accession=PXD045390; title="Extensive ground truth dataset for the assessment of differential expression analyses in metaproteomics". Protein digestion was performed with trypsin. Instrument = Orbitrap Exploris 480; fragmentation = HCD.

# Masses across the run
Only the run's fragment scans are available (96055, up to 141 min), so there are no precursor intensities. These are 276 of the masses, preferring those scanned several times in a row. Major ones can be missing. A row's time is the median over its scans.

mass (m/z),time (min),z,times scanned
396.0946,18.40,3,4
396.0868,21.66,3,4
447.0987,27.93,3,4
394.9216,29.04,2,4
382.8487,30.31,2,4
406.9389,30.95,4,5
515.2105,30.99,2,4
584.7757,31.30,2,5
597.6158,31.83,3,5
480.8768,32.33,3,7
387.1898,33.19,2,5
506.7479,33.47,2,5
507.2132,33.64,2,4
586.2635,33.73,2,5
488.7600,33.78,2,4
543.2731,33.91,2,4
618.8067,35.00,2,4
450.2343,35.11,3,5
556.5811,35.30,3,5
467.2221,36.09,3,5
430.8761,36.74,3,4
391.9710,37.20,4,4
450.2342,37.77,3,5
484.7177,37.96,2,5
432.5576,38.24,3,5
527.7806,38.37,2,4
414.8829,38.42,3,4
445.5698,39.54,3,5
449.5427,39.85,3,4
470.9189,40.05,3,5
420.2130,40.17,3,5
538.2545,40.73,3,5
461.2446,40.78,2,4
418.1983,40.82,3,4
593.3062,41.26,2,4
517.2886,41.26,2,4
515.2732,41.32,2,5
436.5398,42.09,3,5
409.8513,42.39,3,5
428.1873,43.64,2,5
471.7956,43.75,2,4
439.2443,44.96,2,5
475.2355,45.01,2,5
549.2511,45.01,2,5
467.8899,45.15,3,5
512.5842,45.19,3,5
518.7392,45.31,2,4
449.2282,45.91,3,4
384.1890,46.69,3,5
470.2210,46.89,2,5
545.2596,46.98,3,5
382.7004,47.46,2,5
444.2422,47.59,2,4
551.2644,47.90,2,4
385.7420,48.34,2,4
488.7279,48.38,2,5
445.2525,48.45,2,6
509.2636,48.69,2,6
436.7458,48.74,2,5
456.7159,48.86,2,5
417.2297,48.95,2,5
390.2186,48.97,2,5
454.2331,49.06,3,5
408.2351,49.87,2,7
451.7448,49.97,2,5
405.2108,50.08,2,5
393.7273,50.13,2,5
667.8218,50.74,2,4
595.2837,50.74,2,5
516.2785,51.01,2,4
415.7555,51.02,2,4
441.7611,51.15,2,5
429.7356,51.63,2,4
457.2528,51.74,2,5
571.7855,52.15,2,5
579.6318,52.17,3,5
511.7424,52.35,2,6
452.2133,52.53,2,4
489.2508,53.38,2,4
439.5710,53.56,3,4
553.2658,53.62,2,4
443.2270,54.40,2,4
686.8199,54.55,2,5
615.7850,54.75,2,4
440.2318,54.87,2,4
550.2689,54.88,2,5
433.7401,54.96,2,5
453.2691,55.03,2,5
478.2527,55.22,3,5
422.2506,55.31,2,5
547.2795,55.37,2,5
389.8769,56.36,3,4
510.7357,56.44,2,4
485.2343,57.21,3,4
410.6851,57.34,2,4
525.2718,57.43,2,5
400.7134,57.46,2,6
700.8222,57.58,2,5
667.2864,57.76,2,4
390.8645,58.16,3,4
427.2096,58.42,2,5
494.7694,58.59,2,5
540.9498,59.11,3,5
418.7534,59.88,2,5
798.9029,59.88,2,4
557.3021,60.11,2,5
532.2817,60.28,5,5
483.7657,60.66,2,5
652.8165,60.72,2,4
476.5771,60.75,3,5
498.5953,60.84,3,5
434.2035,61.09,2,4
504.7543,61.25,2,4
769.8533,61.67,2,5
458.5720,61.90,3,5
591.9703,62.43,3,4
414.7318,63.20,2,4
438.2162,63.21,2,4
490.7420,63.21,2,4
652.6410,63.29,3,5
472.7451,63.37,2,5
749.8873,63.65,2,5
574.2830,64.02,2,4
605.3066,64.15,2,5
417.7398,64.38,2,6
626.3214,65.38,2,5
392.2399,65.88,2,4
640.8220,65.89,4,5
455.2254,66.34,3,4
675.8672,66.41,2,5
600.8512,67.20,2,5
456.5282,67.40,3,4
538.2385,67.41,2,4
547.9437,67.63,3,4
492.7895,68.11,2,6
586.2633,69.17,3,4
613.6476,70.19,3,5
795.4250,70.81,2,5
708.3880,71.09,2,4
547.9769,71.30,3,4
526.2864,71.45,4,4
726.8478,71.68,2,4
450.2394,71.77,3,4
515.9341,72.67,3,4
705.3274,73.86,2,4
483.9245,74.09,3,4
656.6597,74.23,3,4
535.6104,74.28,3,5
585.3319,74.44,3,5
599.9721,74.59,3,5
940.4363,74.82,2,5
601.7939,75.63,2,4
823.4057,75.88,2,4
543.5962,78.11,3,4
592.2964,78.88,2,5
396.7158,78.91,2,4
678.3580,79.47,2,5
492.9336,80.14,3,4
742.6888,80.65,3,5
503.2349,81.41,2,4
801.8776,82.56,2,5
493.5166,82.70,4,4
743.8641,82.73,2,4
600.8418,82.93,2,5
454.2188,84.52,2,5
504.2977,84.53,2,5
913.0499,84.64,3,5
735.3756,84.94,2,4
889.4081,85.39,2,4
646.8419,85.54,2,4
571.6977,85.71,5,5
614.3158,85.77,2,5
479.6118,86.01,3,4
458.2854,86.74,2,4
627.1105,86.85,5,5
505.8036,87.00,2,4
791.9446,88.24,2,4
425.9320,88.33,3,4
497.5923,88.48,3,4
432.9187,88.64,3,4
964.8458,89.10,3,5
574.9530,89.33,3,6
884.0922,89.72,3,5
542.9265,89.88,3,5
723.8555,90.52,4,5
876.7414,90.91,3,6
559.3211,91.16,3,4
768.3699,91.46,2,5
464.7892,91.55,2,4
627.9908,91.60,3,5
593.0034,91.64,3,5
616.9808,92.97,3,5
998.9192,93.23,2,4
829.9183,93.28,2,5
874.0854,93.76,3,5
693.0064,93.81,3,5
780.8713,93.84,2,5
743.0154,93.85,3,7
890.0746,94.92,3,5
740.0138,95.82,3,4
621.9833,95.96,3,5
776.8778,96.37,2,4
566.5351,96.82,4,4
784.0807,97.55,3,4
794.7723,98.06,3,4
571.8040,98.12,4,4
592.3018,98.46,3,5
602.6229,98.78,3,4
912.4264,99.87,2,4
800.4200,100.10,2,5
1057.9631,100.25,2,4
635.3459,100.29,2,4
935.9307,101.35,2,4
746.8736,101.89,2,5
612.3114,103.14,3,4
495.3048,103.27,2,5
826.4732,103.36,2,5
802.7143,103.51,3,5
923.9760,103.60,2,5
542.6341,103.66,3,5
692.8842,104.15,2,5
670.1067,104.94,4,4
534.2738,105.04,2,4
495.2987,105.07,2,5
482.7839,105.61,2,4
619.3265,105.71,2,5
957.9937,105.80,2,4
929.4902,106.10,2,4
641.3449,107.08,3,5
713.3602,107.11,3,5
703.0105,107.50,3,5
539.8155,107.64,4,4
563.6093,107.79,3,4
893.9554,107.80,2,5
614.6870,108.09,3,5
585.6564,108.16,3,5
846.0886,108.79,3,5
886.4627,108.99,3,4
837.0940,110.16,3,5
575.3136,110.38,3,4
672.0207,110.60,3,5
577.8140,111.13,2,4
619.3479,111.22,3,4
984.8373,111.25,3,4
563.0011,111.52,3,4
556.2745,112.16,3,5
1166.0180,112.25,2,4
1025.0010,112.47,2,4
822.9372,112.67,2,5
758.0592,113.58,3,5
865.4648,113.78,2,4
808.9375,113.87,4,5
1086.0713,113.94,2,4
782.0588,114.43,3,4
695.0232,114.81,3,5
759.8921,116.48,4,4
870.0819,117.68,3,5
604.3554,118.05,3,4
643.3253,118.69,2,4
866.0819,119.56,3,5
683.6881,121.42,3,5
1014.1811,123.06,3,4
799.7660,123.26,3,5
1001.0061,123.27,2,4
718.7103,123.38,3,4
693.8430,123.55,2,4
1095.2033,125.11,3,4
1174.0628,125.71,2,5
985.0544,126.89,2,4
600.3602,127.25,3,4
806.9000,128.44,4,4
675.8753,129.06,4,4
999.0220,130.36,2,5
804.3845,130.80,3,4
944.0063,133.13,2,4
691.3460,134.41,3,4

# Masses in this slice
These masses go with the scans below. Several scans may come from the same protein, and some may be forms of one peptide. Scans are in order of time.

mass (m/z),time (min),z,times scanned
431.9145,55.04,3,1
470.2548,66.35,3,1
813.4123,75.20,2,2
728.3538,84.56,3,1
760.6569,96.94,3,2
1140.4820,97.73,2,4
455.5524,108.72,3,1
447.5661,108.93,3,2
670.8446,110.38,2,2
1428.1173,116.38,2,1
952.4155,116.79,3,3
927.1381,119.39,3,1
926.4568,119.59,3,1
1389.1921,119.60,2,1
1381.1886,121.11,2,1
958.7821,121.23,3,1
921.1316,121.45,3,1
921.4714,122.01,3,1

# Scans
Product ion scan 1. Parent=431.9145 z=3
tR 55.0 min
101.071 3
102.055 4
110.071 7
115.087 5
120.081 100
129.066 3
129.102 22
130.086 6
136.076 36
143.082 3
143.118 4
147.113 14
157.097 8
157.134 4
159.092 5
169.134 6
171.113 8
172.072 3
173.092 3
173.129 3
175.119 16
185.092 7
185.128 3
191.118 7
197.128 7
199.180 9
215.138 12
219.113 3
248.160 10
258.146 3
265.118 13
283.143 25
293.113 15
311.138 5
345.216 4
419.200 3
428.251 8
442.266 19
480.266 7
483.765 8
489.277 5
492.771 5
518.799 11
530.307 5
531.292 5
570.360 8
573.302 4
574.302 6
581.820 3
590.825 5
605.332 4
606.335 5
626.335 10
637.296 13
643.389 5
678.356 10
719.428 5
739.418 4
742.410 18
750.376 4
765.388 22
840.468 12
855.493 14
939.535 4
Best hit: IGSPVTLHNSIR
Reliability: possible
Alternative assignments: IGSPVTLHNSLR (possible)
The sequence fits with Ile and with Leu.
Source protein: a variant or close relative of Porin (ropA1, Q1MFL0, Rhizobium johnstonii)
Annotation, assuming the first:
y1: 175.119
y4: 489.277
y5: 626.335
y6: 739.418
y7: 840.468
y8: 939.535
y9++: 518.799
y11++: 590.825
b2: 171.113
b3: 258.146
y11-H2O++: 581.820
a2: 143.118
immonium H: 110.071

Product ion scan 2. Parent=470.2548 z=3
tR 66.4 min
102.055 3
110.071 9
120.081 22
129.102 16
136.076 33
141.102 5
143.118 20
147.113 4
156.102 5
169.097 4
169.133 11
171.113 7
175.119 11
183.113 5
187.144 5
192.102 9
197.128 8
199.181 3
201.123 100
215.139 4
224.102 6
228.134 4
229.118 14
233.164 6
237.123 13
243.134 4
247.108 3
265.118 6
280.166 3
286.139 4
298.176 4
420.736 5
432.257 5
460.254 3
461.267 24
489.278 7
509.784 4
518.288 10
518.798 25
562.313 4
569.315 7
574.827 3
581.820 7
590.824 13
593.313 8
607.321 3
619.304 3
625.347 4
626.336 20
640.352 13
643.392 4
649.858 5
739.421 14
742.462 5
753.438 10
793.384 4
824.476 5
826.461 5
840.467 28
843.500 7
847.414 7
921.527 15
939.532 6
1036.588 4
Best hit: DIGSPVTLHNSIR
Reliability: possible
Alternative assignments: DIGSPVTLHNSLR (possible)
The sequence fits with Ile and with Leu.
Source protein: a variant or close relative of Porin (ropA1, Q1MFL0, Rhizobium johnstonii)
Annotation, assuming the first:
y1: 175.119
y4: 489.278
y5: 626.336
y6: 739.421
y7: 840.467
y7++: 420.736
y8: 939.532
y9: 1036.588
y9++: 518.798
y10++: 562.313
y11++: 590.824
b2: 229.118
b3: 286.139
y8-H2O: 921.527
y8-H2O++: 461.267
y11-H2O++: 581.820
a2: 201.123
internal-IG-CO: 143.118
internal-PV-CO: 169.133
internal-IG: 171.113
internal-TL-CO: 187.144
internal-PV: 197.128
internal-TL: 215.139
internal-PVT-H2O: 280.166
internal-PVT: 298.176
immonium H: 110.071

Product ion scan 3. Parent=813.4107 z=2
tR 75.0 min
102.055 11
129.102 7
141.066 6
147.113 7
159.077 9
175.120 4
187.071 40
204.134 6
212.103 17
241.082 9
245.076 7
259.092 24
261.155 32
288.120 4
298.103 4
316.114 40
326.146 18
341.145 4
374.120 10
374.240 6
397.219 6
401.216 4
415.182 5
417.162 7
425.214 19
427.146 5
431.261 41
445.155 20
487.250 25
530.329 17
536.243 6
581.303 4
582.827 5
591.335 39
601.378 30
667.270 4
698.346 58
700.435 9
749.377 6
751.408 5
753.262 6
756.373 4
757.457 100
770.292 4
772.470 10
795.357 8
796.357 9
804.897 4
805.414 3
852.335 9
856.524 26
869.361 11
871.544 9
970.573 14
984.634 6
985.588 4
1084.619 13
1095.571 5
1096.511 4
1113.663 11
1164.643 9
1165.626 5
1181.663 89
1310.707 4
Best hit: ADEEPNNVGVAVGLGGK
Reliability: confident
Source protein: a variant or close relative of Porin (ropA1, Q1MFL0, Rhizobium johnstonii)
Annotation:
y1: 147.113
y2: 204.134
y3: 261.155
y4: 374.240
y5: 431.261
y6: 530.329
y8: 700.435
y9: 757.457
y10: 856.524
y11: 970.573
y12: 1084.619
y13: 1181.663
y13++: 591.335
y14: 1310.707
b2: 187.071
b3: 316.114
b4: 445.155
b7: 770.292
b8: 869.361
y1-H2O: 129.102
y13-NH3: 1164.643
y13-NH3++: 582.827
b3-H2O: 298.103
b4-H2O: 427.146
b7-NH3: 753.262
b8-NH3: 852.335
a2: 159.077
a3: 288.120
a4: 417.162
prec-NH3++: 804.897
internal-PN: 212.103
internal-EE-H2O: 241.082
internal-DE: 245.076
internal-EE: 259.092
internal-PNN: 326.146
internal-EPN: 341.145
internal-DEE: 374.120
internal-PNNV: 425.214
internal-PNNVGV: 581.303
immonium E: 102.055

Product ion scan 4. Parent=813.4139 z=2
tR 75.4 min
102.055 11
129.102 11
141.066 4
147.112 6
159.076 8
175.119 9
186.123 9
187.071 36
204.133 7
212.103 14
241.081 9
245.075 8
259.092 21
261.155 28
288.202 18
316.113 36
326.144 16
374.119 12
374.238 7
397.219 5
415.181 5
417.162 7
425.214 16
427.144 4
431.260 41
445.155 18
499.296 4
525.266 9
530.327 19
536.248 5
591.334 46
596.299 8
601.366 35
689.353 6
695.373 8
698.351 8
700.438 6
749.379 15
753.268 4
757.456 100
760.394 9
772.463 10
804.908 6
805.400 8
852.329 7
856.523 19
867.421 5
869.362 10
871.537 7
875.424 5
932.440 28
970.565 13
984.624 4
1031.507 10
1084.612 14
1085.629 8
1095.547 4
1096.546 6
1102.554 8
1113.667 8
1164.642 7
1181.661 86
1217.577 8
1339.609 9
Same precursor as scan 3 and at about the same time. The peaks in common include scan 3's y6, y8, y9, y10, y11, y12, y13 and y13++.
Best hit: ADEEPNNVGVAVGLGGK
Reliability: confident
Source protein: a variant or close relative of Porin (ropA1, Q1MFL0, Rhizobium johnstonii)
Annotation:
y1: 147.112
y2: 204.133
y3: 261.155
y4: 374.238
y5: 431.260
y6: 530.327
y7: 601.366
y8: 700.438
y9: 757.456
y10: 856.523
y11: 970.565
y12: 1084.612
y13: 1181.661
y13++: 591.334
b2: 187.071
b3: 316.113
b4: 445.155
b8: 869.362
y1-H2O: 129.102
y2-H2O: 186.123
y13-NH3: 1164.642
b4-H2O: 427.144
b7-NH3: 753.268
b8-NH3: 852.329
a2: 159.076
a4: 417.162
internal-PN: 212.103
internal-EE-H2O: 241.081
internal-DE: 245.075
internal-EE: 259.092
internal-PNN: 326.144
internal-DEE: 374.119
internal-PNNV: 425.214
immonium E: 102.055

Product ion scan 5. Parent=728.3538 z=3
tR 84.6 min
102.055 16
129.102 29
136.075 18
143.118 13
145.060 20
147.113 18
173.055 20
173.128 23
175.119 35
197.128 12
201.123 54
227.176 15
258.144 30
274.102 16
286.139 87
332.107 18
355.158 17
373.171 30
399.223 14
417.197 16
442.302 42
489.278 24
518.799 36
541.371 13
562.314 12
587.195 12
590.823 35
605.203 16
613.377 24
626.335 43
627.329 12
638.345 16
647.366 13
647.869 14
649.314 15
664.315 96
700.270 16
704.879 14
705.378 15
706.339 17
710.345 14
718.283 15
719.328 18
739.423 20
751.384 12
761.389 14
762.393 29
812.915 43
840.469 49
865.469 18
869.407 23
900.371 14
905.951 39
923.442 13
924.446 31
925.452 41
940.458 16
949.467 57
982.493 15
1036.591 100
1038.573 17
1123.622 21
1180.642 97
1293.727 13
Best hit: DGLSGETDDIGSPVTLHNSIR
Reliability: possible
Alternative assignments: DGLSGETDDIGSPVTLHNSLR (possible)
The sequence fits with Ile and with Leu.
Source protein: a variant or close relative of Porin (ropA1, Q1MFL0, Rhizobium johnstonii)
Annotation, assuming the first:
y1: 175.119
y4: 489.278
y5: 626.335
y6: 739.423
y7: 840.469
y9: 1036.591
y9++: 518.799
y10: 1123.622
y10++: 562.314
y11: 1180.642
y11++: 590.823
y12: 1293.727
y12++: 647.366
y13++: 704.879
y14++: 762.393
y15++: 812.915
y17++: 905.951
y18++: 949.467
b2: 173.055
b3: 286.139
b4: 373.171
y18-H2O++: 940.458
b4-H2O: 355.158
a2: 145.060
a3: 258.144
internal-LS-CO: 173.128
internal-PV: 197.128
internal-LS: 201.123
internal-SGE: 274.102
internal-TDD: 332.107
immonium E: 102.055
y12++ 13C: 647.869
y13++ 13C: 705.378

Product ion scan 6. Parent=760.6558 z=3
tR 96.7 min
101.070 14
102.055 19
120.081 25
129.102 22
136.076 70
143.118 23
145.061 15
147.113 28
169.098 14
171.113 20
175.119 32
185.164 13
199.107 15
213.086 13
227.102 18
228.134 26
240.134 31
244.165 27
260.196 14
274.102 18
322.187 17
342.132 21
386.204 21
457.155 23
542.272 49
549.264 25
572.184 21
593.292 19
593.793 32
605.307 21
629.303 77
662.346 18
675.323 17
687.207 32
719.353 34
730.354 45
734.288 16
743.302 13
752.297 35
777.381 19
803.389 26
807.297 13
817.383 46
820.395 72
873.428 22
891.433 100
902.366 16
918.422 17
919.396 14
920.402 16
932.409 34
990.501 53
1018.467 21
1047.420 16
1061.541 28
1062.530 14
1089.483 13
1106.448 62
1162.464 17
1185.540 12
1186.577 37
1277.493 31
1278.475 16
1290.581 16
Best hit: ASVQYLDPEDDDDSTSGYFR
Reliability: confident
Source protein: a variant or close relative of Porin (ropA1, Q1MFL0, Rhizobium johnstonii)
Annotation:
y1: 175.119
y2: 322.187
y4: 542.272
y5: 629.303
y6: 730.354
y7: 817.383
y8: 932.409
y10: 1162.464
y11: 1277.493
y13++: 752.297
b4: 386.204
b5: 549.264
b6: 662.346
b7: 777.381
b3-H2O: 240.134
internal-DPE: 342.132
internal-DPED: 457.155
internal-PEDDD: 572.184
internal-PEDDDD: 687.207
immonium Q: 101.070
immonium E: 102.055
immonium F: 120.081
immonium Y: 136.076
Probably mixed in: SGETEDSTIADLAVATNC(cam)GQIK, 3+, precursor 760.69. Ions: b2 145.061, y1 147.113, y2 260.196, b3 274.102, y5 605.307, y6 719.353, b8 807.297, y7 820.395, y8 891.433, y9 990.501, y10 1061.541, b11 1106.448

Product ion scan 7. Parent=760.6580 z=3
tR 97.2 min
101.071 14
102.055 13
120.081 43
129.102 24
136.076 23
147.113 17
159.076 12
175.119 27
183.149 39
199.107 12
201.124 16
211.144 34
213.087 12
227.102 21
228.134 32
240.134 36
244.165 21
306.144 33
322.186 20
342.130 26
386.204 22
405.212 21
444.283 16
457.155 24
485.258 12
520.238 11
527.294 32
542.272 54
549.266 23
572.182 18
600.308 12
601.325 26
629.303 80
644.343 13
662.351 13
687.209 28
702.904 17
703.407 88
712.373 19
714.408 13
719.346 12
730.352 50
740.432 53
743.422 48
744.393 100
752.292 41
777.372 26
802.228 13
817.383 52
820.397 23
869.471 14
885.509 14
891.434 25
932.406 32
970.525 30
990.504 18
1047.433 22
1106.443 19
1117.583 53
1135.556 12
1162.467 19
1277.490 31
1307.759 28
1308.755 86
Same precursor as scan 6 and at about the same time. Shared peaks include that scan's y4, y5, y6, y7, y8, y10, y11 and y13++.
Best hit: ASVQYLDPEDDDDSTSGYFR
Reliability: confident
Source protein: a variant or close relative of Porin (ropA1, Q1MFL0, Rhizobium johnstonii)
Annotation:
y1: 175.119
y2: 322.186
y4: 542.272
y5: 629.303
y6: 730.352
y7: 817.383
y8: 932.406
y9: 1047.433
y10: 1162.467
y11: 1277.490
y13++: 752.292
b2: 159.076
b4: 386.204
b5: 549.266
b6: 662.351
b7: 777.372
b3-H2O: 240.134
b6-H2O: 644.343
internal-DPE: 342.130
internal-DPED: 457.155
internal-QYLD: 520.238
internal-PEDDD: 572.182
internal-PEDDDD: 687.209
immonium Q: 101.071
immonium E: 102.055
immonium F: 120.081
immonium Y: 136.076
Probably mixed in: SAFVFTEPAGAPSLK, 2+, precursor 761.40. Ions: y1 147.113, b3 306.144, b4 405.212, y4 444.283, y8 740.432, y9 869.471, y10 970.525, y11 1117.583

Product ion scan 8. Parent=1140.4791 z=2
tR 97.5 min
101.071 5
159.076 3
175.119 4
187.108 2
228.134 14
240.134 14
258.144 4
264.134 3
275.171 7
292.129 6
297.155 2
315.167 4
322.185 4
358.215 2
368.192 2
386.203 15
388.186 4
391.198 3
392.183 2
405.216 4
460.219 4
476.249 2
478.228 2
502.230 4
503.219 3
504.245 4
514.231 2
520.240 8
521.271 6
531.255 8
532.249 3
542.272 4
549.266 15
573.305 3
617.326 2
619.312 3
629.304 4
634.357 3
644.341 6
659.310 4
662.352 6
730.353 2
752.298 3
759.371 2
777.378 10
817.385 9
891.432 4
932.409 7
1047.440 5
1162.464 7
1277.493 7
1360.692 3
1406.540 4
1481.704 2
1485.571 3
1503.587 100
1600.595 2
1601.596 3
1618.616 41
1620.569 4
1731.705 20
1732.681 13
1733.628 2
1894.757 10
The same neutral mass as scan 6, at another charge. Shared peaks include scan 6's y4, y5, y6, y7, y8, y10, y11 and y13++.
Best hit: ASVQYLDPEDDDDSTSGYFR
Reliability: confident
Source protein: a variant or close relative of Porin (ropA1, Q1MFL0, Rhizobium johnstonii)
Annotation:
y1: 175.119
y2: 322.185
y4: 542.272
y5: 629.304
y6: 730.353
y7: 817.385
y8: 932.409
y9: 1047.440
y10: 1162.464
y11: 1277.493
y12: 1406.540
y13: 1503.587
y13++: 752.298
y14: 1618.616
y15: 1731.705
y16: 1894.757
b2: 159.076
b3: 258.144
b4: 386.203
b5: 549.266
b6: 662.352
b7: 777.378
y13-H2O: 1485.571
y14-H2O: 1600.595
y14-NH3: 1601.596
b3-H2O: 240.134
b4-H2O: 368.192
b5-H2O: 531.255
b6-H2O: 644.341
b7-H2O: 759.371
a5: 521.271
a6: 634.357
internal-SV: 187.108
internal-VQ: 228.134
internal-QY-CO: 264.134
internal-QY: 292.129
internal-SVQ-H2O: 297.155
internal-SVQ: 315.167
internal-VQY: 391.198
internal-YLD: 392.183
internal-QYL: 405.216
internal-SVQY: 478.228
internal-QYLD: 520.240
immonium Q: 101.071

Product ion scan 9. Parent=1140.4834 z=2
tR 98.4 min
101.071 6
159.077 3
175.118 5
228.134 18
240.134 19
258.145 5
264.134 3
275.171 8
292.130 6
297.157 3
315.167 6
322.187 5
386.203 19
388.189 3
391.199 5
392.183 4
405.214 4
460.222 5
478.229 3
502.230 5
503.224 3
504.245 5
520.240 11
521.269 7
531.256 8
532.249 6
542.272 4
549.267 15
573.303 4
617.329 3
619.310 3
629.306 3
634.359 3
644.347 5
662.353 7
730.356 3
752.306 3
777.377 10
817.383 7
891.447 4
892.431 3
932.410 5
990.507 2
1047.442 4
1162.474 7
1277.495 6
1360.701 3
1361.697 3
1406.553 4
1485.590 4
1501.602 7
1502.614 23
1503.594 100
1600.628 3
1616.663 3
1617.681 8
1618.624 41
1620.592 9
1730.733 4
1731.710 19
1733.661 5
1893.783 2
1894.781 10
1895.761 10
The same neutral mass as scan 7, in a different charge state. Shared peaks include scan 7's y5, y6, y7, y8, y9, y10, y11 and y13++.
Best hit: ASVQYLDPEDDDDSTSGYFR
Reliability: confident
Source protein: a variant or close relative of Porin (ropA1, Q1MFL0, Rhizobium johnstonii)
Annotation:
y1: 175.118
y2: 322.187
y4: 542.272
y5: 629.306
y6: 730.356
y7: 817.383
y8: 932.410
y9: 1047.442
y10: 1162.474
y11: 1277.495
y12: 1406.553
y13: 1503.594
y13++: 752.306
y14: 1618.624
y15: 1731.710
y16: 1894.781
b2: 159.077
b3: 258.145
b4: 386.203
b5: 549.267
b6: 662.353
b7: 777.377
y13-H2O: 1485.590
y14-H2O: 1600.628
b3-H2O: 240.134
b5-H2O: 531.256
b5-NH3: 532.249
b6-H2O: 644.347
a6: 634.359
internal-VQ: 228.134
internal-QY-CO: 264.134
internal-QY: 292.130
internal-SVQ-H2O: 297.157
internal-SVQ: 315.167
internal-VQY: 391.199
internal-YLD: 392.183
internal-QYL: 405.214
internal-SVQY: 478.229
internal-QYLD: 520.240
immonium Q: 101.071

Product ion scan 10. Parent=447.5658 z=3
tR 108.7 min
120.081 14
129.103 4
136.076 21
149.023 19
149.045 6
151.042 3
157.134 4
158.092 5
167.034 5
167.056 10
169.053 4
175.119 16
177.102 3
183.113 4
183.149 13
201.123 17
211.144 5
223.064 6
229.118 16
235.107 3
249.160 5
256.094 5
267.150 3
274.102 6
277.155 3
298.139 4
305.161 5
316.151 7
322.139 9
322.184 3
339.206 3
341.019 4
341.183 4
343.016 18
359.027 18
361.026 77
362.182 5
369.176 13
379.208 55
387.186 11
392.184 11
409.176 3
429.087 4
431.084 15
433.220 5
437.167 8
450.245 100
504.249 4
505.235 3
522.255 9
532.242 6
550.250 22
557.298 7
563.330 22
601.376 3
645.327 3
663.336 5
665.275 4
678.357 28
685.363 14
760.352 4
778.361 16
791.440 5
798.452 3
Best hit: LDSAYLDIAGFR
Reliability: likely
Alternative assignments: LDSAYIDIAGFR (unlikely)
The sequence fits with Ile and with Leu.
Source protein: a variant or close relative of Porin (ropA1, Q1MFL0, Rhizobium johnstonii)
Annotation, assuming the first:
y1: 175.119
y2: 322.184
y3: 379.208
y4: 450.245
y5: 563.330
y6: 678.357
y7: 791.440
b2: 229.118
b3: 316.151
b4: 387.186
b5: 550.250
b6: 663.336
b7: 778.361
y1-NH3: 158.092
y2-NH3: 305.161
y3-NH3: 362.182
y4-NH3: 433.220
b3-H2O: 298.139
b4-H2O: 369.176
b5-H2O: 532.242
b6-H2O: 645.327
b7-H2O: 760.352
a2: 201.123
a5: 522.255
internal-AY: 235.107
internal-YL-CO: 249.160
internal-DSA-H2O: 256.094
internal-DSA: 274.102
internal-YL: 277.155
internal-SAY: 322.139
internal-YLD: 392.184
internal-DSAY: 437.167
immonium F: 120.081
immonium Y: 136.076

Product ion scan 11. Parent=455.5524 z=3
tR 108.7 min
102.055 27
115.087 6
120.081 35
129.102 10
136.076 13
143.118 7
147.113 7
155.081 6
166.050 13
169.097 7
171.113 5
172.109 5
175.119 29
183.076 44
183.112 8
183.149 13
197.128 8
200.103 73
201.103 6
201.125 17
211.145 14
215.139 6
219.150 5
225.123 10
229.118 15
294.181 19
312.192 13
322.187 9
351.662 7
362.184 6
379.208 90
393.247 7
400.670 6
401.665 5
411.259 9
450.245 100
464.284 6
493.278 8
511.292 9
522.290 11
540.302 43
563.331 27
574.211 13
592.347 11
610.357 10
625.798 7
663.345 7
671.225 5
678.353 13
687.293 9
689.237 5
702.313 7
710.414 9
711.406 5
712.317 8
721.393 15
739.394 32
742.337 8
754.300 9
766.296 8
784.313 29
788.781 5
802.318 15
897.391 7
Best hit: LDSAYLDIAGFR with an aluminium ion in place of three protons (+23.958 Da); the site is not settled
Reliability: possible
Alternative assignments: LDSAYIDIAGFR + an aluminium ion in place of three protons (+23.958 Da) (site open) (possible)
The sequence fits with Ile and with Leu.
Source protein: a variant or close relative of Porin (ropA1, Q1MFL0, Rhizobium johnstonii)
Annotation, assuming the first:
y1: 175.119
y2: 322.187
y3: 379.208
y4: 450.245
y5: 563.331
y6: 702.313
y6++: 351.662
b2: 229.118
b7: 802.318
y3-NH3: 362.184
b7-H2O: 784.313
b8-H2O: 897.391
a2: 201.125
immonium F: 120.081
immonium Y: 136.076

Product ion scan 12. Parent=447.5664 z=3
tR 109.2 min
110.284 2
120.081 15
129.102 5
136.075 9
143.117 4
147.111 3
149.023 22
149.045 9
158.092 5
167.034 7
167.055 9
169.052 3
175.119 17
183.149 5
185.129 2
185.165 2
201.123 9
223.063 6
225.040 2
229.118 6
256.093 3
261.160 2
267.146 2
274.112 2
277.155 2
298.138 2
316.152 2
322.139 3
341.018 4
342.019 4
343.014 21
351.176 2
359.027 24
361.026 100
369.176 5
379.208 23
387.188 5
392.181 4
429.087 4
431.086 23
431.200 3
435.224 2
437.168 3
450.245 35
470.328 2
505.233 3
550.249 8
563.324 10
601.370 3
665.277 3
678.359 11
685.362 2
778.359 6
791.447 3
Best hit: LDSAYLDIAGFR
Reliability: likely
Alternative assignments: LDSAYIDIAGFR (unlikely)
The sequence fits with Ile and with Leu.
Source protein: a variant or close relative of Porin (ropA1, Q1MFL0, Rhizobium johnstonii)
Annotation, assuming the first:
y1: 175.119
y3: 379.208
y4: 450.245
y5: 563.324
y6: 678.359
y7: 791.447
b2: 229.118
b3: 316.152
b4: 387.188
b5: 550.249
b7: 778.359
y1-NH3: 158.092
b3-H2O: 298.138
b4-H2O: 369.176
a2: 201.123
internal-SAY: 322.139
internal-YLD: 392.181
internal-SAYL: 435.224
internal-DSAY: 437.168
immonium F: 120.081
immonium Y: 136.075

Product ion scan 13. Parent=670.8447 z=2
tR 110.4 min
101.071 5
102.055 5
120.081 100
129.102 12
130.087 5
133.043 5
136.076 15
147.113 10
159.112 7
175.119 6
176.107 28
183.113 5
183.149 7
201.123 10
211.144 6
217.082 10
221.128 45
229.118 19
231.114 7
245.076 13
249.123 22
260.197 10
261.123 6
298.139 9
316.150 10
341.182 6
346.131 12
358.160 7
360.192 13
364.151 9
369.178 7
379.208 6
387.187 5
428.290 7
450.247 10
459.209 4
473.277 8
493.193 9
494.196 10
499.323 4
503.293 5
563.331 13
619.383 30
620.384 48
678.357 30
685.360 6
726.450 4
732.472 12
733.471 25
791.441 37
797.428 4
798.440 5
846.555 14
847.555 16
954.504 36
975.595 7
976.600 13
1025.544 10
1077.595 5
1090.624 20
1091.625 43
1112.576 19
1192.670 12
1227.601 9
Best hit: LDSAYLDIAGFR
Reliability: likely
Alternative assignments: LDSAYIDIAGFR (unlikely)
The sequence fits with Ile and with Leu.
Source protein: a variant or close relative of Porin (ropA1, Q1MFL0, Rhizobium johnstonii)
Annotation, assuming the first:
y1: 175.119
y3: 379.208
y4: 450.247
y5: 563.331
y6: 678.357
y7: 791.441
y8: 954.504
y9: 1025.544
y10: 1112.576
y11: 1227.601
b2: 229.118
b3: 316.150
b4: 387.187
b3-H2O: 298.139
b4-H2O: 369.178
a2: 201.123
immonium F: 120.081
immonium Y: 136.076

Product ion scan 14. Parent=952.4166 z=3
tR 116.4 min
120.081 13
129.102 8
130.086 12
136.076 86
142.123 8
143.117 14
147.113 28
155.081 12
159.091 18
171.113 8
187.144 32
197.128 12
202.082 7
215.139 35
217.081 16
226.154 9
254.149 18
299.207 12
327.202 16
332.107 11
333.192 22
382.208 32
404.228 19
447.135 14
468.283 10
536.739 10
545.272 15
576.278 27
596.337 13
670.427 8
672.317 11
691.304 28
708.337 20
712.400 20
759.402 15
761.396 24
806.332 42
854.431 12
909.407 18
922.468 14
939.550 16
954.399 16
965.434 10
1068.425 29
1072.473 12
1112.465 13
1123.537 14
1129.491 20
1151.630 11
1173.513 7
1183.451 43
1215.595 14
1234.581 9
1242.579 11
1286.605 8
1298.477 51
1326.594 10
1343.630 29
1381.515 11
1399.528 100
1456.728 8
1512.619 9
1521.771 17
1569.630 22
Best hit: ITPGVQYYSNYGITDDDFDDGDAWK
Reliability: confident
Source protein: a variant or close relative of Porin (ropA1, Q1MFL0, Rhizobium johnstonii)
Annotation:
y1: 147.113
y2: 333.192
y3: 404.228
y5: 576.278
y6: 691.304
y7: 806.332
y9: 1068.425
y10: 1183.451
y11: 1298.477
y12: 1399.528
y13: 1512.619
y14: 1569.630
b2: 215.139
b5: 468.283
b6: 596.337
b7: 759.402
b8: 922.468
b10: 1123.537
b11: 1286.605
b12: 1343.630
y1-H2O: 129.102
y1-NH3: 130.086
y12-H2O: 1381.515
b2-H2O: 197.128
b12-NH3: 1326.594
a2: 187.144
internal-GI-CO: 143.117
internal-PG: 155.081
internal-GI: 171.113
internal-SN: 202.082
internal-TD: 217.081
internal-PGV: 254.149
internal-TDD: 332.107
internal-PGVQ: 382.208
internal-TDDD: 447.135
internal-PGVQY: 545.272
internal-PGVQYY: 708.337
immonium F: 120.081
immonium Y: 136.076
immonium W: 159.091
Probably mixed in: VPWPGDTPDPTAPLAELK, 2+, precursor 952.50. Ions: y9 939.550, b9 965.434, y11 1151.630, y15 1521.771

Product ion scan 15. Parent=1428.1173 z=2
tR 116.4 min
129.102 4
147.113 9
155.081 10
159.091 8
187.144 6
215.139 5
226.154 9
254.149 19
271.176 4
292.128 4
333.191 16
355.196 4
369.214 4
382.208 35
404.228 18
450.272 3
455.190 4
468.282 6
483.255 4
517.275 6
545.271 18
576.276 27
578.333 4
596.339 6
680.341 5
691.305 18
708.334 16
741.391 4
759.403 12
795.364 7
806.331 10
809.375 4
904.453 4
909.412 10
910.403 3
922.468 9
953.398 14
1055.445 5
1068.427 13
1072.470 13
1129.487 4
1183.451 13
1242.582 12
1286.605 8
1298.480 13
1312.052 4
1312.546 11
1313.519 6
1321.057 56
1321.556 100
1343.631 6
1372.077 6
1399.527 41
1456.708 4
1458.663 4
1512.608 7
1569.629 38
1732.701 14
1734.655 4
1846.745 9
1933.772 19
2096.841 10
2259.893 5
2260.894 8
Same neutral mass as scan 14, in a different charge state and at about the same time. Recurring here: scan 14's y6, y7, y9, y10, y11, y12, y13 and y14.
Best hit: ITPGVQYYSNYGITDDDFDDGDAWK
Reliability: confident
Source protein: a variant or close relative of Porin (ropA1, Q1MFL0, Rhizobium johnstonii)
Annotation:
y1: 147.113
y2: 333.191
y3: 404.228
y5: 576.276
y6: 691.305
y7: 806.331
y8: 953.398
y9: 1068.427
y10: 1183.451
y11: 1298.480
y12: 1399.527
y13: 1512.608
y14: 1569.629
y15: 1732.701
y16: 1846.745
y17: 1933.772
y18: 2096.841
y19: 2259.893
y23++: 1321.057
b2: 215.139
b4: 369.214
b5: 468.282
b6: 596.339
b7: 759.403
b8: 922.468
b11: 1286.605
b12: 1343.631
b13: 1456.708
y1-H2O: 129.102
y23-H2O++: 1312.052
y23-NH3++: 1312.546
b5-H2O: 450.272
b6-H2O: 578.333
b7-H2O: 741.391
b8-H2O: 904.453
a2: 187.144
internal-PG: 155.081
internal-PGV: 254.149
internal-QY: 292.128
internal-TPGV: 355.196
internal-PGVQ: 382.208
internal-QYY: 455.190
internal-PGVQY: 545.271
internal-PGVQYY: 708.334
immonium W: 159.091
y23++ 13C: 1321.556
y19 13C: 2260.894

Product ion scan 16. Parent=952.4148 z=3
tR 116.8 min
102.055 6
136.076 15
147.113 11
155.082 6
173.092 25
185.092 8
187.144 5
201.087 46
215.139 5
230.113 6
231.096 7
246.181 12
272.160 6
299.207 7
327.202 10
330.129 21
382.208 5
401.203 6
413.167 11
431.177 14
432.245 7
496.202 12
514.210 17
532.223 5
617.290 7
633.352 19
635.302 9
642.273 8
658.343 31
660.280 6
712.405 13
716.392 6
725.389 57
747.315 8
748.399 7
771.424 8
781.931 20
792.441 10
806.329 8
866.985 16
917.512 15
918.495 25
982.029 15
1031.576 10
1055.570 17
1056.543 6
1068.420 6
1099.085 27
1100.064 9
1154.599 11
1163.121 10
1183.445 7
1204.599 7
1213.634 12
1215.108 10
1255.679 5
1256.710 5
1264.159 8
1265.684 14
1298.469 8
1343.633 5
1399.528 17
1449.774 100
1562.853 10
Same neutral mass as scan 15, at another charge and at about the same time. Shared peaks include that scan's b2, b12, y1, y7, y9, y10, y11 and y12.
Best hit: ITPGVQYYSNYGITDDDFDDGDAWK
Reliability: probable
Source protein: a variant or close relative of Porin (ropA1, Q1MFL0, Rhizobium johnstonii)
Annotation:
y1: 147.113
y7: 806.329
y9: 1068.420
y10: 1183.445
y11: 1298.469
y12: 1399.528
b2: 215.139
b12: 1343.633
a2: 187.144
immonium Y: 136.076

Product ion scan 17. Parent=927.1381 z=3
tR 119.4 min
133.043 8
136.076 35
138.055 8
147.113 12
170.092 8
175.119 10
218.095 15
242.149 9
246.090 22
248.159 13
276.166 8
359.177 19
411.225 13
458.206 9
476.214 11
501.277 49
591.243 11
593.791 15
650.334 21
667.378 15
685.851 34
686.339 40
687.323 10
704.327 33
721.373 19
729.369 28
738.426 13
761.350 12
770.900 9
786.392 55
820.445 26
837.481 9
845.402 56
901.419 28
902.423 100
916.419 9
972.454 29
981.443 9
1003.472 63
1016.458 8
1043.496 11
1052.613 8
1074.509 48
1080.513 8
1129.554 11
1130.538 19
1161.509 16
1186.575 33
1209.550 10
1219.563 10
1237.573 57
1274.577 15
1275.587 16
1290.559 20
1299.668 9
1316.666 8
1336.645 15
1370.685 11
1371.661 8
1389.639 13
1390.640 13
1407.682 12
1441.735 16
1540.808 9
Best hit: AM(ox)GTVDIGPGTLGLAAVYATGPSSYYTK via the M+2 peak
Reliability: probable
Source protein: a variant or close relative of Porin (ropA1, Q1MFL0, Rhizobium johnstonii)
Annotation:
y1: 147.113
y2: 248.159
y3: 411.225
y7: 845.402
y8: 902.423
y9: 1003.472
y10: 1074.509
y11: 1237.573
y12: 1336.645
y13: 1407.682
b5: 476.214
b6: 591.243
b7: 704.327
b8: 761.350
b12: 1129.554
b13: 1186.575
b14: 1299.668
b15: 1370.685
b16: 1441.735
b17: 1540.808
y11-H2O: 1219.563
y13-NH3: 1390.640
b5-H2O: 458.206
internal-GLA: 242.149
immonium Y: 136.076

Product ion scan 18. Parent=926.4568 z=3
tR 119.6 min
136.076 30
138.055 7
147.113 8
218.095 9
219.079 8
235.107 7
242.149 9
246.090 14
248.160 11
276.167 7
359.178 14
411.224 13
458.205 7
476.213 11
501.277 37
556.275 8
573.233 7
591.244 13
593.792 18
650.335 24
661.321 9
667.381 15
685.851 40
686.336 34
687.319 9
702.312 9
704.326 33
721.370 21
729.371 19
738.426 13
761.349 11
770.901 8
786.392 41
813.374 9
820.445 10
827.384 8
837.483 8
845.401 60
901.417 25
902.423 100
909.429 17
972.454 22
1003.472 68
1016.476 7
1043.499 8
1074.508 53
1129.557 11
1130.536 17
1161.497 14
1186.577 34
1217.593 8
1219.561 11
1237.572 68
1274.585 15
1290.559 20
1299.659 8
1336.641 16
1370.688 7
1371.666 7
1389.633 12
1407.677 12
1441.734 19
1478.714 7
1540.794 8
Best hit: AM(ox)GTVDIGPGTLGLAAVYATGPSSYYTK
Reliability: confident
Source protein: a variant or close relative of Porin (ropA1, Q1MFL0, Rhizobium johnstonii)
Annotation:
y1: 147.113
y2: 248.160
y3: 411.224
y5: 661.321
y7: 845.401
y8: 902.423
y9: 1003.472
y10: 1074.508
y11: 1237.572
y12: 1336.641
y13: 1407.677
y14: 1478.714
b2: 219.079
b5: 476.213
b6: 591.244
b7: 704.326
b8: 761.349
b11: 1016.476
b12: 1129.557
b13: 1186.577
b14: 1299.659
b15: 1370.688
b16: 1441.734
b17: 1540.794
y4-H2O: 556.275
y11-H2O: 1219.561
b5-H2O: 458.205
b6-H2O: 573.233
internal-YA: 235.107
internal-GLA: 242.149
immonium Y: 136.076
Probably mixed in: NMITGAAQMDGAILVC(cam)SAADGPMPQTR, 3+, precursor 926.09. Ions: b2 246.090, y2 276.167, y4 501.277, y6 729.371, y7 786.392, y8 901.417, y9 972.454, y10 1043.499, b12 1161.497, b13 1274.585, y12 1290.559

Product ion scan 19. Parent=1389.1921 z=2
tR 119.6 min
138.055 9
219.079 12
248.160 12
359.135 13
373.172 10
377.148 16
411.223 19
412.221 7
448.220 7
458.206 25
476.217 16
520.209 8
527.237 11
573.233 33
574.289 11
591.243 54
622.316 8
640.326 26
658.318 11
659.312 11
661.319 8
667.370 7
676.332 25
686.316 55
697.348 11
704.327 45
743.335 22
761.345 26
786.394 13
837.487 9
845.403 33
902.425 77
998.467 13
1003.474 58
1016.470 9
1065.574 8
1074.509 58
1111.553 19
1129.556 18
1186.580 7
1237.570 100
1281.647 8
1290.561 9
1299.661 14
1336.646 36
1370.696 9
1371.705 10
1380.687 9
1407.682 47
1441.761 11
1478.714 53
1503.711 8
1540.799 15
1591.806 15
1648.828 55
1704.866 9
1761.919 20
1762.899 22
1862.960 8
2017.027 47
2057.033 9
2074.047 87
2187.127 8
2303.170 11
Same neutral mass as scan 18, at another charge and at about the same time. Shared peaks include scan 18's y7, y8, y9, y10, y11, y12, y13 and y14.
Best hit: AM(ox)GTVDIGPGTLGLAAVYATGPSSYYTK
Reliability: confident
Source protein: a variant or close relative of Porin (ropA1, Q1MFL0, Rhizobium johnstonii)
Annotation:
y2: 248.160
y3: 411.223
y4: 574.289
y5: 661.319
y7: 845.403
y8: 902.425
y9: 1003.474
y10: 1074.509
y11: 1237.570
y12: 1336.646
y13: 1407.682
y14: 1478.714
y15: 1591.806
y16: 1648.828
y17: 1761.919
y18: 1862.960
y20: 2017.027
y21: 2074.047
y22: 2187.127
b2: 219.079
b4: 377.148
b5: 476.217
b6: 591.243
b7: 704.327
b8: 761.345
b11: 1016.470
b12: 1129.556
b13: 1186.580
b14: 1299.661
b15: 1370.696
b17: 1540.799
y21-NH3: 2057.033
b4-H2O: 359.135
b5-CH4SO: 412.221
b5-H2O: 458.206
b6-H2O: 573.233
b7-CH4SO: 640.326
b7-H2O: 686.316
b8-CH4SO: 697.348
b8-H2O: 743.335
b11-H2O: 998.467
b12-H2O: 1111.553
b14-H2O: 1281.647
a5: 448.220
a7: 676.332
prec-NH3++: 1380.687
internal-GTVD: 373.172
b15 13C: 1371.705

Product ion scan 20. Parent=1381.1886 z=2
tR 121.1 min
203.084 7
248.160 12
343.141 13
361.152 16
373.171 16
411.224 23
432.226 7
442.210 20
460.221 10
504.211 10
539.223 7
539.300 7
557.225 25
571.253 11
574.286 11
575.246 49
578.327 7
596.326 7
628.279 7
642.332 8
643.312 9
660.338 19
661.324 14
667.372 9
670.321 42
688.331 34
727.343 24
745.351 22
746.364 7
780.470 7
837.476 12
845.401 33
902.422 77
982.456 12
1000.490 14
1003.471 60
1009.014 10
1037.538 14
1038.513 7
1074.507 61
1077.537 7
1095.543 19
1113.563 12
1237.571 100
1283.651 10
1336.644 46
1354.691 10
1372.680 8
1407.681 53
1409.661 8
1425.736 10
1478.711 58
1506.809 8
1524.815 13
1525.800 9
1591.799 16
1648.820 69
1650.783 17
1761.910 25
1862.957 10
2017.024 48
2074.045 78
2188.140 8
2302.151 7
Against scan 18, the neutral mass is about 15.99 Da lighter. Shared peaks include that scan's y7, y8, y9, y10, y11, y12, y13 and y14. Shifted by that mass: that scan's b5 to 460.221, b6 to 575.246, b7 to 688.331, b8 to 745.351, b12 to 1113.563.
Best hit: AMGTVDIGPGTLGLAAVYATGPSSYYTK
Reliability: confident
Source protein: a variant or close relative of Porin (ropA1, Q1MFL0, Rhizobium johnstonii)
Annotation:
y2: 248.160
y3: 411.224
y4: 574.286
y5: 661.324
y7: 845.401
y8: 902.422
y9: 1003.471
y10: 1074.507
y11: 1237.571
y12: 1336.644
y13: 1407.681
y14: 1478.711
y15: 1591.799
y16: 1648.820
y17: 1761.910
y18: 1862.957
y20: 2017.024
y20++: 1009.014
y21: 2074.045
y21++: 1037.538
y23: 2302.151
b2: 203.084
b4: 361.152
b5: 460.221
b6: 575.246
b7: 688.331
b8: 745.351
b12: 1113.563
b14: 1283.651
b15: 1354.691
b16: 1425.736
b17: 1524.815
y5-H2O: 643.312
b4-H2O: 343.141
b5-H2O: 442.210
b7-H2O: 670.321
b8-H2O: 727.343
b11-H2O: 982.456
b12-H2O: 1095.543
b17-H2O: 1506.809
a5: 432.226
a7: 660.338
prec-NH3++: 1372.680
internal-GTVD: 373.171

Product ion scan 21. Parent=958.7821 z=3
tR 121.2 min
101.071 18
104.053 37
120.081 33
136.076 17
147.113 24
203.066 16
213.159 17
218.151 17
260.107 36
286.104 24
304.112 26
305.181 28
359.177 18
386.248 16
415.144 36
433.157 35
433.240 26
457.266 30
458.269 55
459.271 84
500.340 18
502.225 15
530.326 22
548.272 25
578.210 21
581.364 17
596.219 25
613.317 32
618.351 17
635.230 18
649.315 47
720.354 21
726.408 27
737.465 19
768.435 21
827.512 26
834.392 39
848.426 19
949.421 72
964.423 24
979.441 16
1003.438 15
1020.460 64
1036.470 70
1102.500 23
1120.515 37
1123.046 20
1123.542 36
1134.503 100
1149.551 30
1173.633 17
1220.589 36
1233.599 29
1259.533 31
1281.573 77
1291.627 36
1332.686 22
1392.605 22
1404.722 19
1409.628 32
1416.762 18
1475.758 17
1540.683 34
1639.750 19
Best hit: SDTEYGPLTGVIVMQFNADNATDQSAK via the M+2 peak
Reliability: probable
Alternative assignments: SDTEYGPLTGVIVMQFNADNATDQASK via the M+2 peak (unlikely)
More than one sequence is compatible with the scan.
Source protein: a variant or close relative of Porin (ropA1, Q1MFL0, Rhizobium johnstonii)
Annotation, assuming the first:
y1: 147.113
y2: 218.151
y3: 305.181
y4: 433.240
y5: 548.272
y6: 649.315
y7: 720.354
y8: 834.392
y9: 949.421
y10: 1020.460
y11: 1134.503
y12: 1281.573
y13: 1409.628
y14: 1540.683
y15: 1639.750
y23++: 1220.589
b2: 203.066
b3: 304.112
b4: 433.157
b5: 596.219
b9: 964.423
b11: 1120.515
b12: 1233.599
y10-NH3++: 502.225
y13-NH3: 1392.605
b3-H2O: 286.104
b4-H2O: 415.144
b5-H2O: 578.210
b6-H2O: 635.230
b10-H2O: 1003.438
b11-H2O: 1102.500
internal-VI: 213.159
internal-MQ: 260.107
internal-VMQ: 359.177
internal-PLTGVI: 581.364
immonium Q: 101.071
immonium M: 104.053
immonium F: 120.081
immonium Y: 136.076

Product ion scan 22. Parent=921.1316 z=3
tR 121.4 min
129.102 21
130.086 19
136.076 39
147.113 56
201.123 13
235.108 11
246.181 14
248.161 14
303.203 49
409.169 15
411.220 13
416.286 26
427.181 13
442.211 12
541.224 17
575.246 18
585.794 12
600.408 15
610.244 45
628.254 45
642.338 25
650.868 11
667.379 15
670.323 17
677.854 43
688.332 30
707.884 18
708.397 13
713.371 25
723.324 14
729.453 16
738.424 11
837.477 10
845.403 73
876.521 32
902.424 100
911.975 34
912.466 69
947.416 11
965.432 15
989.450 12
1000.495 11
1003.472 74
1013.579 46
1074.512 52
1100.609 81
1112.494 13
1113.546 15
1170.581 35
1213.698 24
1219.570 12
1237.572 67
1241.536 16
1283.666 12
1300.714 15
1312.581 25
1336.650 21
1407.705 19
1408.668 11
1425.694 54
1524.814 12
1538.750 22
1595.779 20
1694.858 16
Same neutral mass as scan 20, at another charge and at about the same time. The peaks in common include that scan's y2, y3, y7, y8, y9, y10, y11 and y12.
Best hit: AMGTVDIGPGTLGLAAVYATGPSSYYTK
Reliability: confident
Source protein: a variant or close relative of Porin (ropA1, Q1MFL0, Rhizobium johnstonii)
Annotation:
y1: 147.113
y2: 248.161
y3: 411.220
y7: 845.403
y8: 902.424
y9: 1003.472
y10: 1074.512
y11: 1237.572
y12: 1336.650
b6: 575.246
b7: 688.332
b12: 1113.546
b13: 1170.581
b14: 1283.666
b17: 1524.814
y1-H2O: 129.102
y1-NH3: 130.086
y11-H2O: 1219.570
b5-H2O: 442.211
b7-H2O: 670.323
internal-TV: 201.123
internal-YA: 235.108
immonium Y: 136.076

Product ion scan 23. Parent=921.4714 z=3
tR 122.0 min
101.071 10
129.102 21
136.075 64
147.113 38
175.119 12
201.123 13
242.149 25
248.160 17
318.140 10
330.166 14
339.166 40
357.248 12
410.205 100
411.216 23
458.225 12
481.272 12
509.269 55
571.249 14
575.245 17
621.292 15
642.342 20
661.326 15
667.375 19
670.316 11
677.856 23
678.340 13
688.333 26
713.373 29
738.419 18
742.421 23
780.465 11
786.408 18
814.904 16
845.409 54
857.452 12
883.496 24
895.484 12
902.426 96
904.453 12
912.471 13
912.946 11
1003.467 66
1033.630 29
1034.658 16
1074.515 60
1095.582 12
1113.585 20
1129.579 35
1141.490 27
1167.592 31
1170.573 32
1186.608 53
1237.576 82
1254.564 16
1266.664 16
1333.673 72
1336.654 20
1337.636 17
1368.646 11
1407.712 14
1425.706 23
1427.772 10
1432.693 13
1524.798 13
Best hit: AMGTVDIGPGTLGLAAVYATGPSSYYTK via the M+1 peak
Reliability: probable
Source protein: a variant or close relative of Porin (ropA1, Q1MFL0, Rhizobium johnstonii)
Annotation:
y1: 147.113
y2: 248.160
y3: 411.216
y5: 661.326
y7: 845.409
y8: 902.426
y9: 1003.467
y10: 1074.515
y11: 1237.576
y12: 1336.654
b6: 575.245
b7: 688.333
b13: 1170.573
b17: 1524.798
y1-H2O: 129.102
b7-H2O: 670.316
b16-H2O: 1407.712
internal-GLA: 242.149
immonium Y: 136.075

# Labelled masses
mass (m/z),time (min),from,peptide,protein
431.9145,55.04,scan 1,IGSPVTLHNSIR (I or L uncertain),a variant or close relative of ropA1
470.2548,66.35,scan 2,DIGSPVTLHNSIR (I or L uncertain),a variant or close relative of ropA1
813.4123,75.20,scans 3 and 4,ADEEPNNVGVAVGLGGK,a variant or close relative of ropA1
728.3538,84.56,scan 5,DGLSGETDDIGSPVTLHNSIR (I or L uncertain),a variant or close relative of ropA1
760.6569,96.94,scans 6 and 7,ASVQYLDPEDDDDSTSGYFR,a variant or close relative of ropA1
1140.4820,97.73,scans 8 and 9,ASVQYLDPEDDDDSTSGYFR,a variant or close relative of ropA1
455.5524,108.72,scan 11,"LDSAYLDIAGFR and an aluminium ion in place of three protons (+23.958 Da), position not fixed by the fragments (I or L uncertain)",a variant or close relative of ropA1
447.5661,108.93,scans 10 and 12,LDSAYLDIAGFR (I or L uncertain),a variant or close relative of ropA1
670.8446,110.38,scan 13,LDSAYLDIAGFR (I or L uncertain),a variant or close relative of ropA1
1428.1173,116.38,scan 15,ITPGVQYYSNYGITDDDFDDGDAWK,a variant or close relative of ropA1
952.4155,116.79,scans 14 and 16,ITPGVQYYSNYGITDDDFDDGDAWK,a variant or close relative of ropA1
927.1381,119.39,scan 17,AM(ox)GTVDIGPGTLGLAAVYATGPSSYYTK via the M+2 peak,a variant or close relative of ropA1
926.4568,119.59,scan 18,AM(ox)GTVDIGPGTLGLAAVYATGPSSYYTK,a variant or close relative of ropA1
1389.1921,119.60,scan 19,AM(ox)GTVDIGPGTLGLAAVYATGPSSYYTK,a variant or close relative of ropA1
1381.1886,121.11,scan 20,AMGTVDIGPGTLGLAAVYATGPSSYYTK,a variant or close relative of ropA1
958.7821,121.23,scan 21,SDTEYGPLTGVIVMQFNADNATDQSAK via the M+2 peak,a variant or close relative of ropA1
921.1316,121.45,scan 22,AMGTVDIGPGTLGLAAVYATGPSSYYTK,a variant or close relative of ropA1
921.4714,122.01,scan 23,AMGTVDIGPGTLGLAAVYATGPSSYYTK via the M+1 peak,a variant or close relative of ropA1

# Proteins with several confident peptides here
- Scans 1, 2, 3, 4, 5, 6, 7, 8, 9, 10, 11, 12, 13, 14, 15, 16, 17, 18, 19, 20, 21, 22 and 23: 9 peptides of Porin (ropA1, Q1MFL0, Rhizobium johnstonii) or of its close relatives.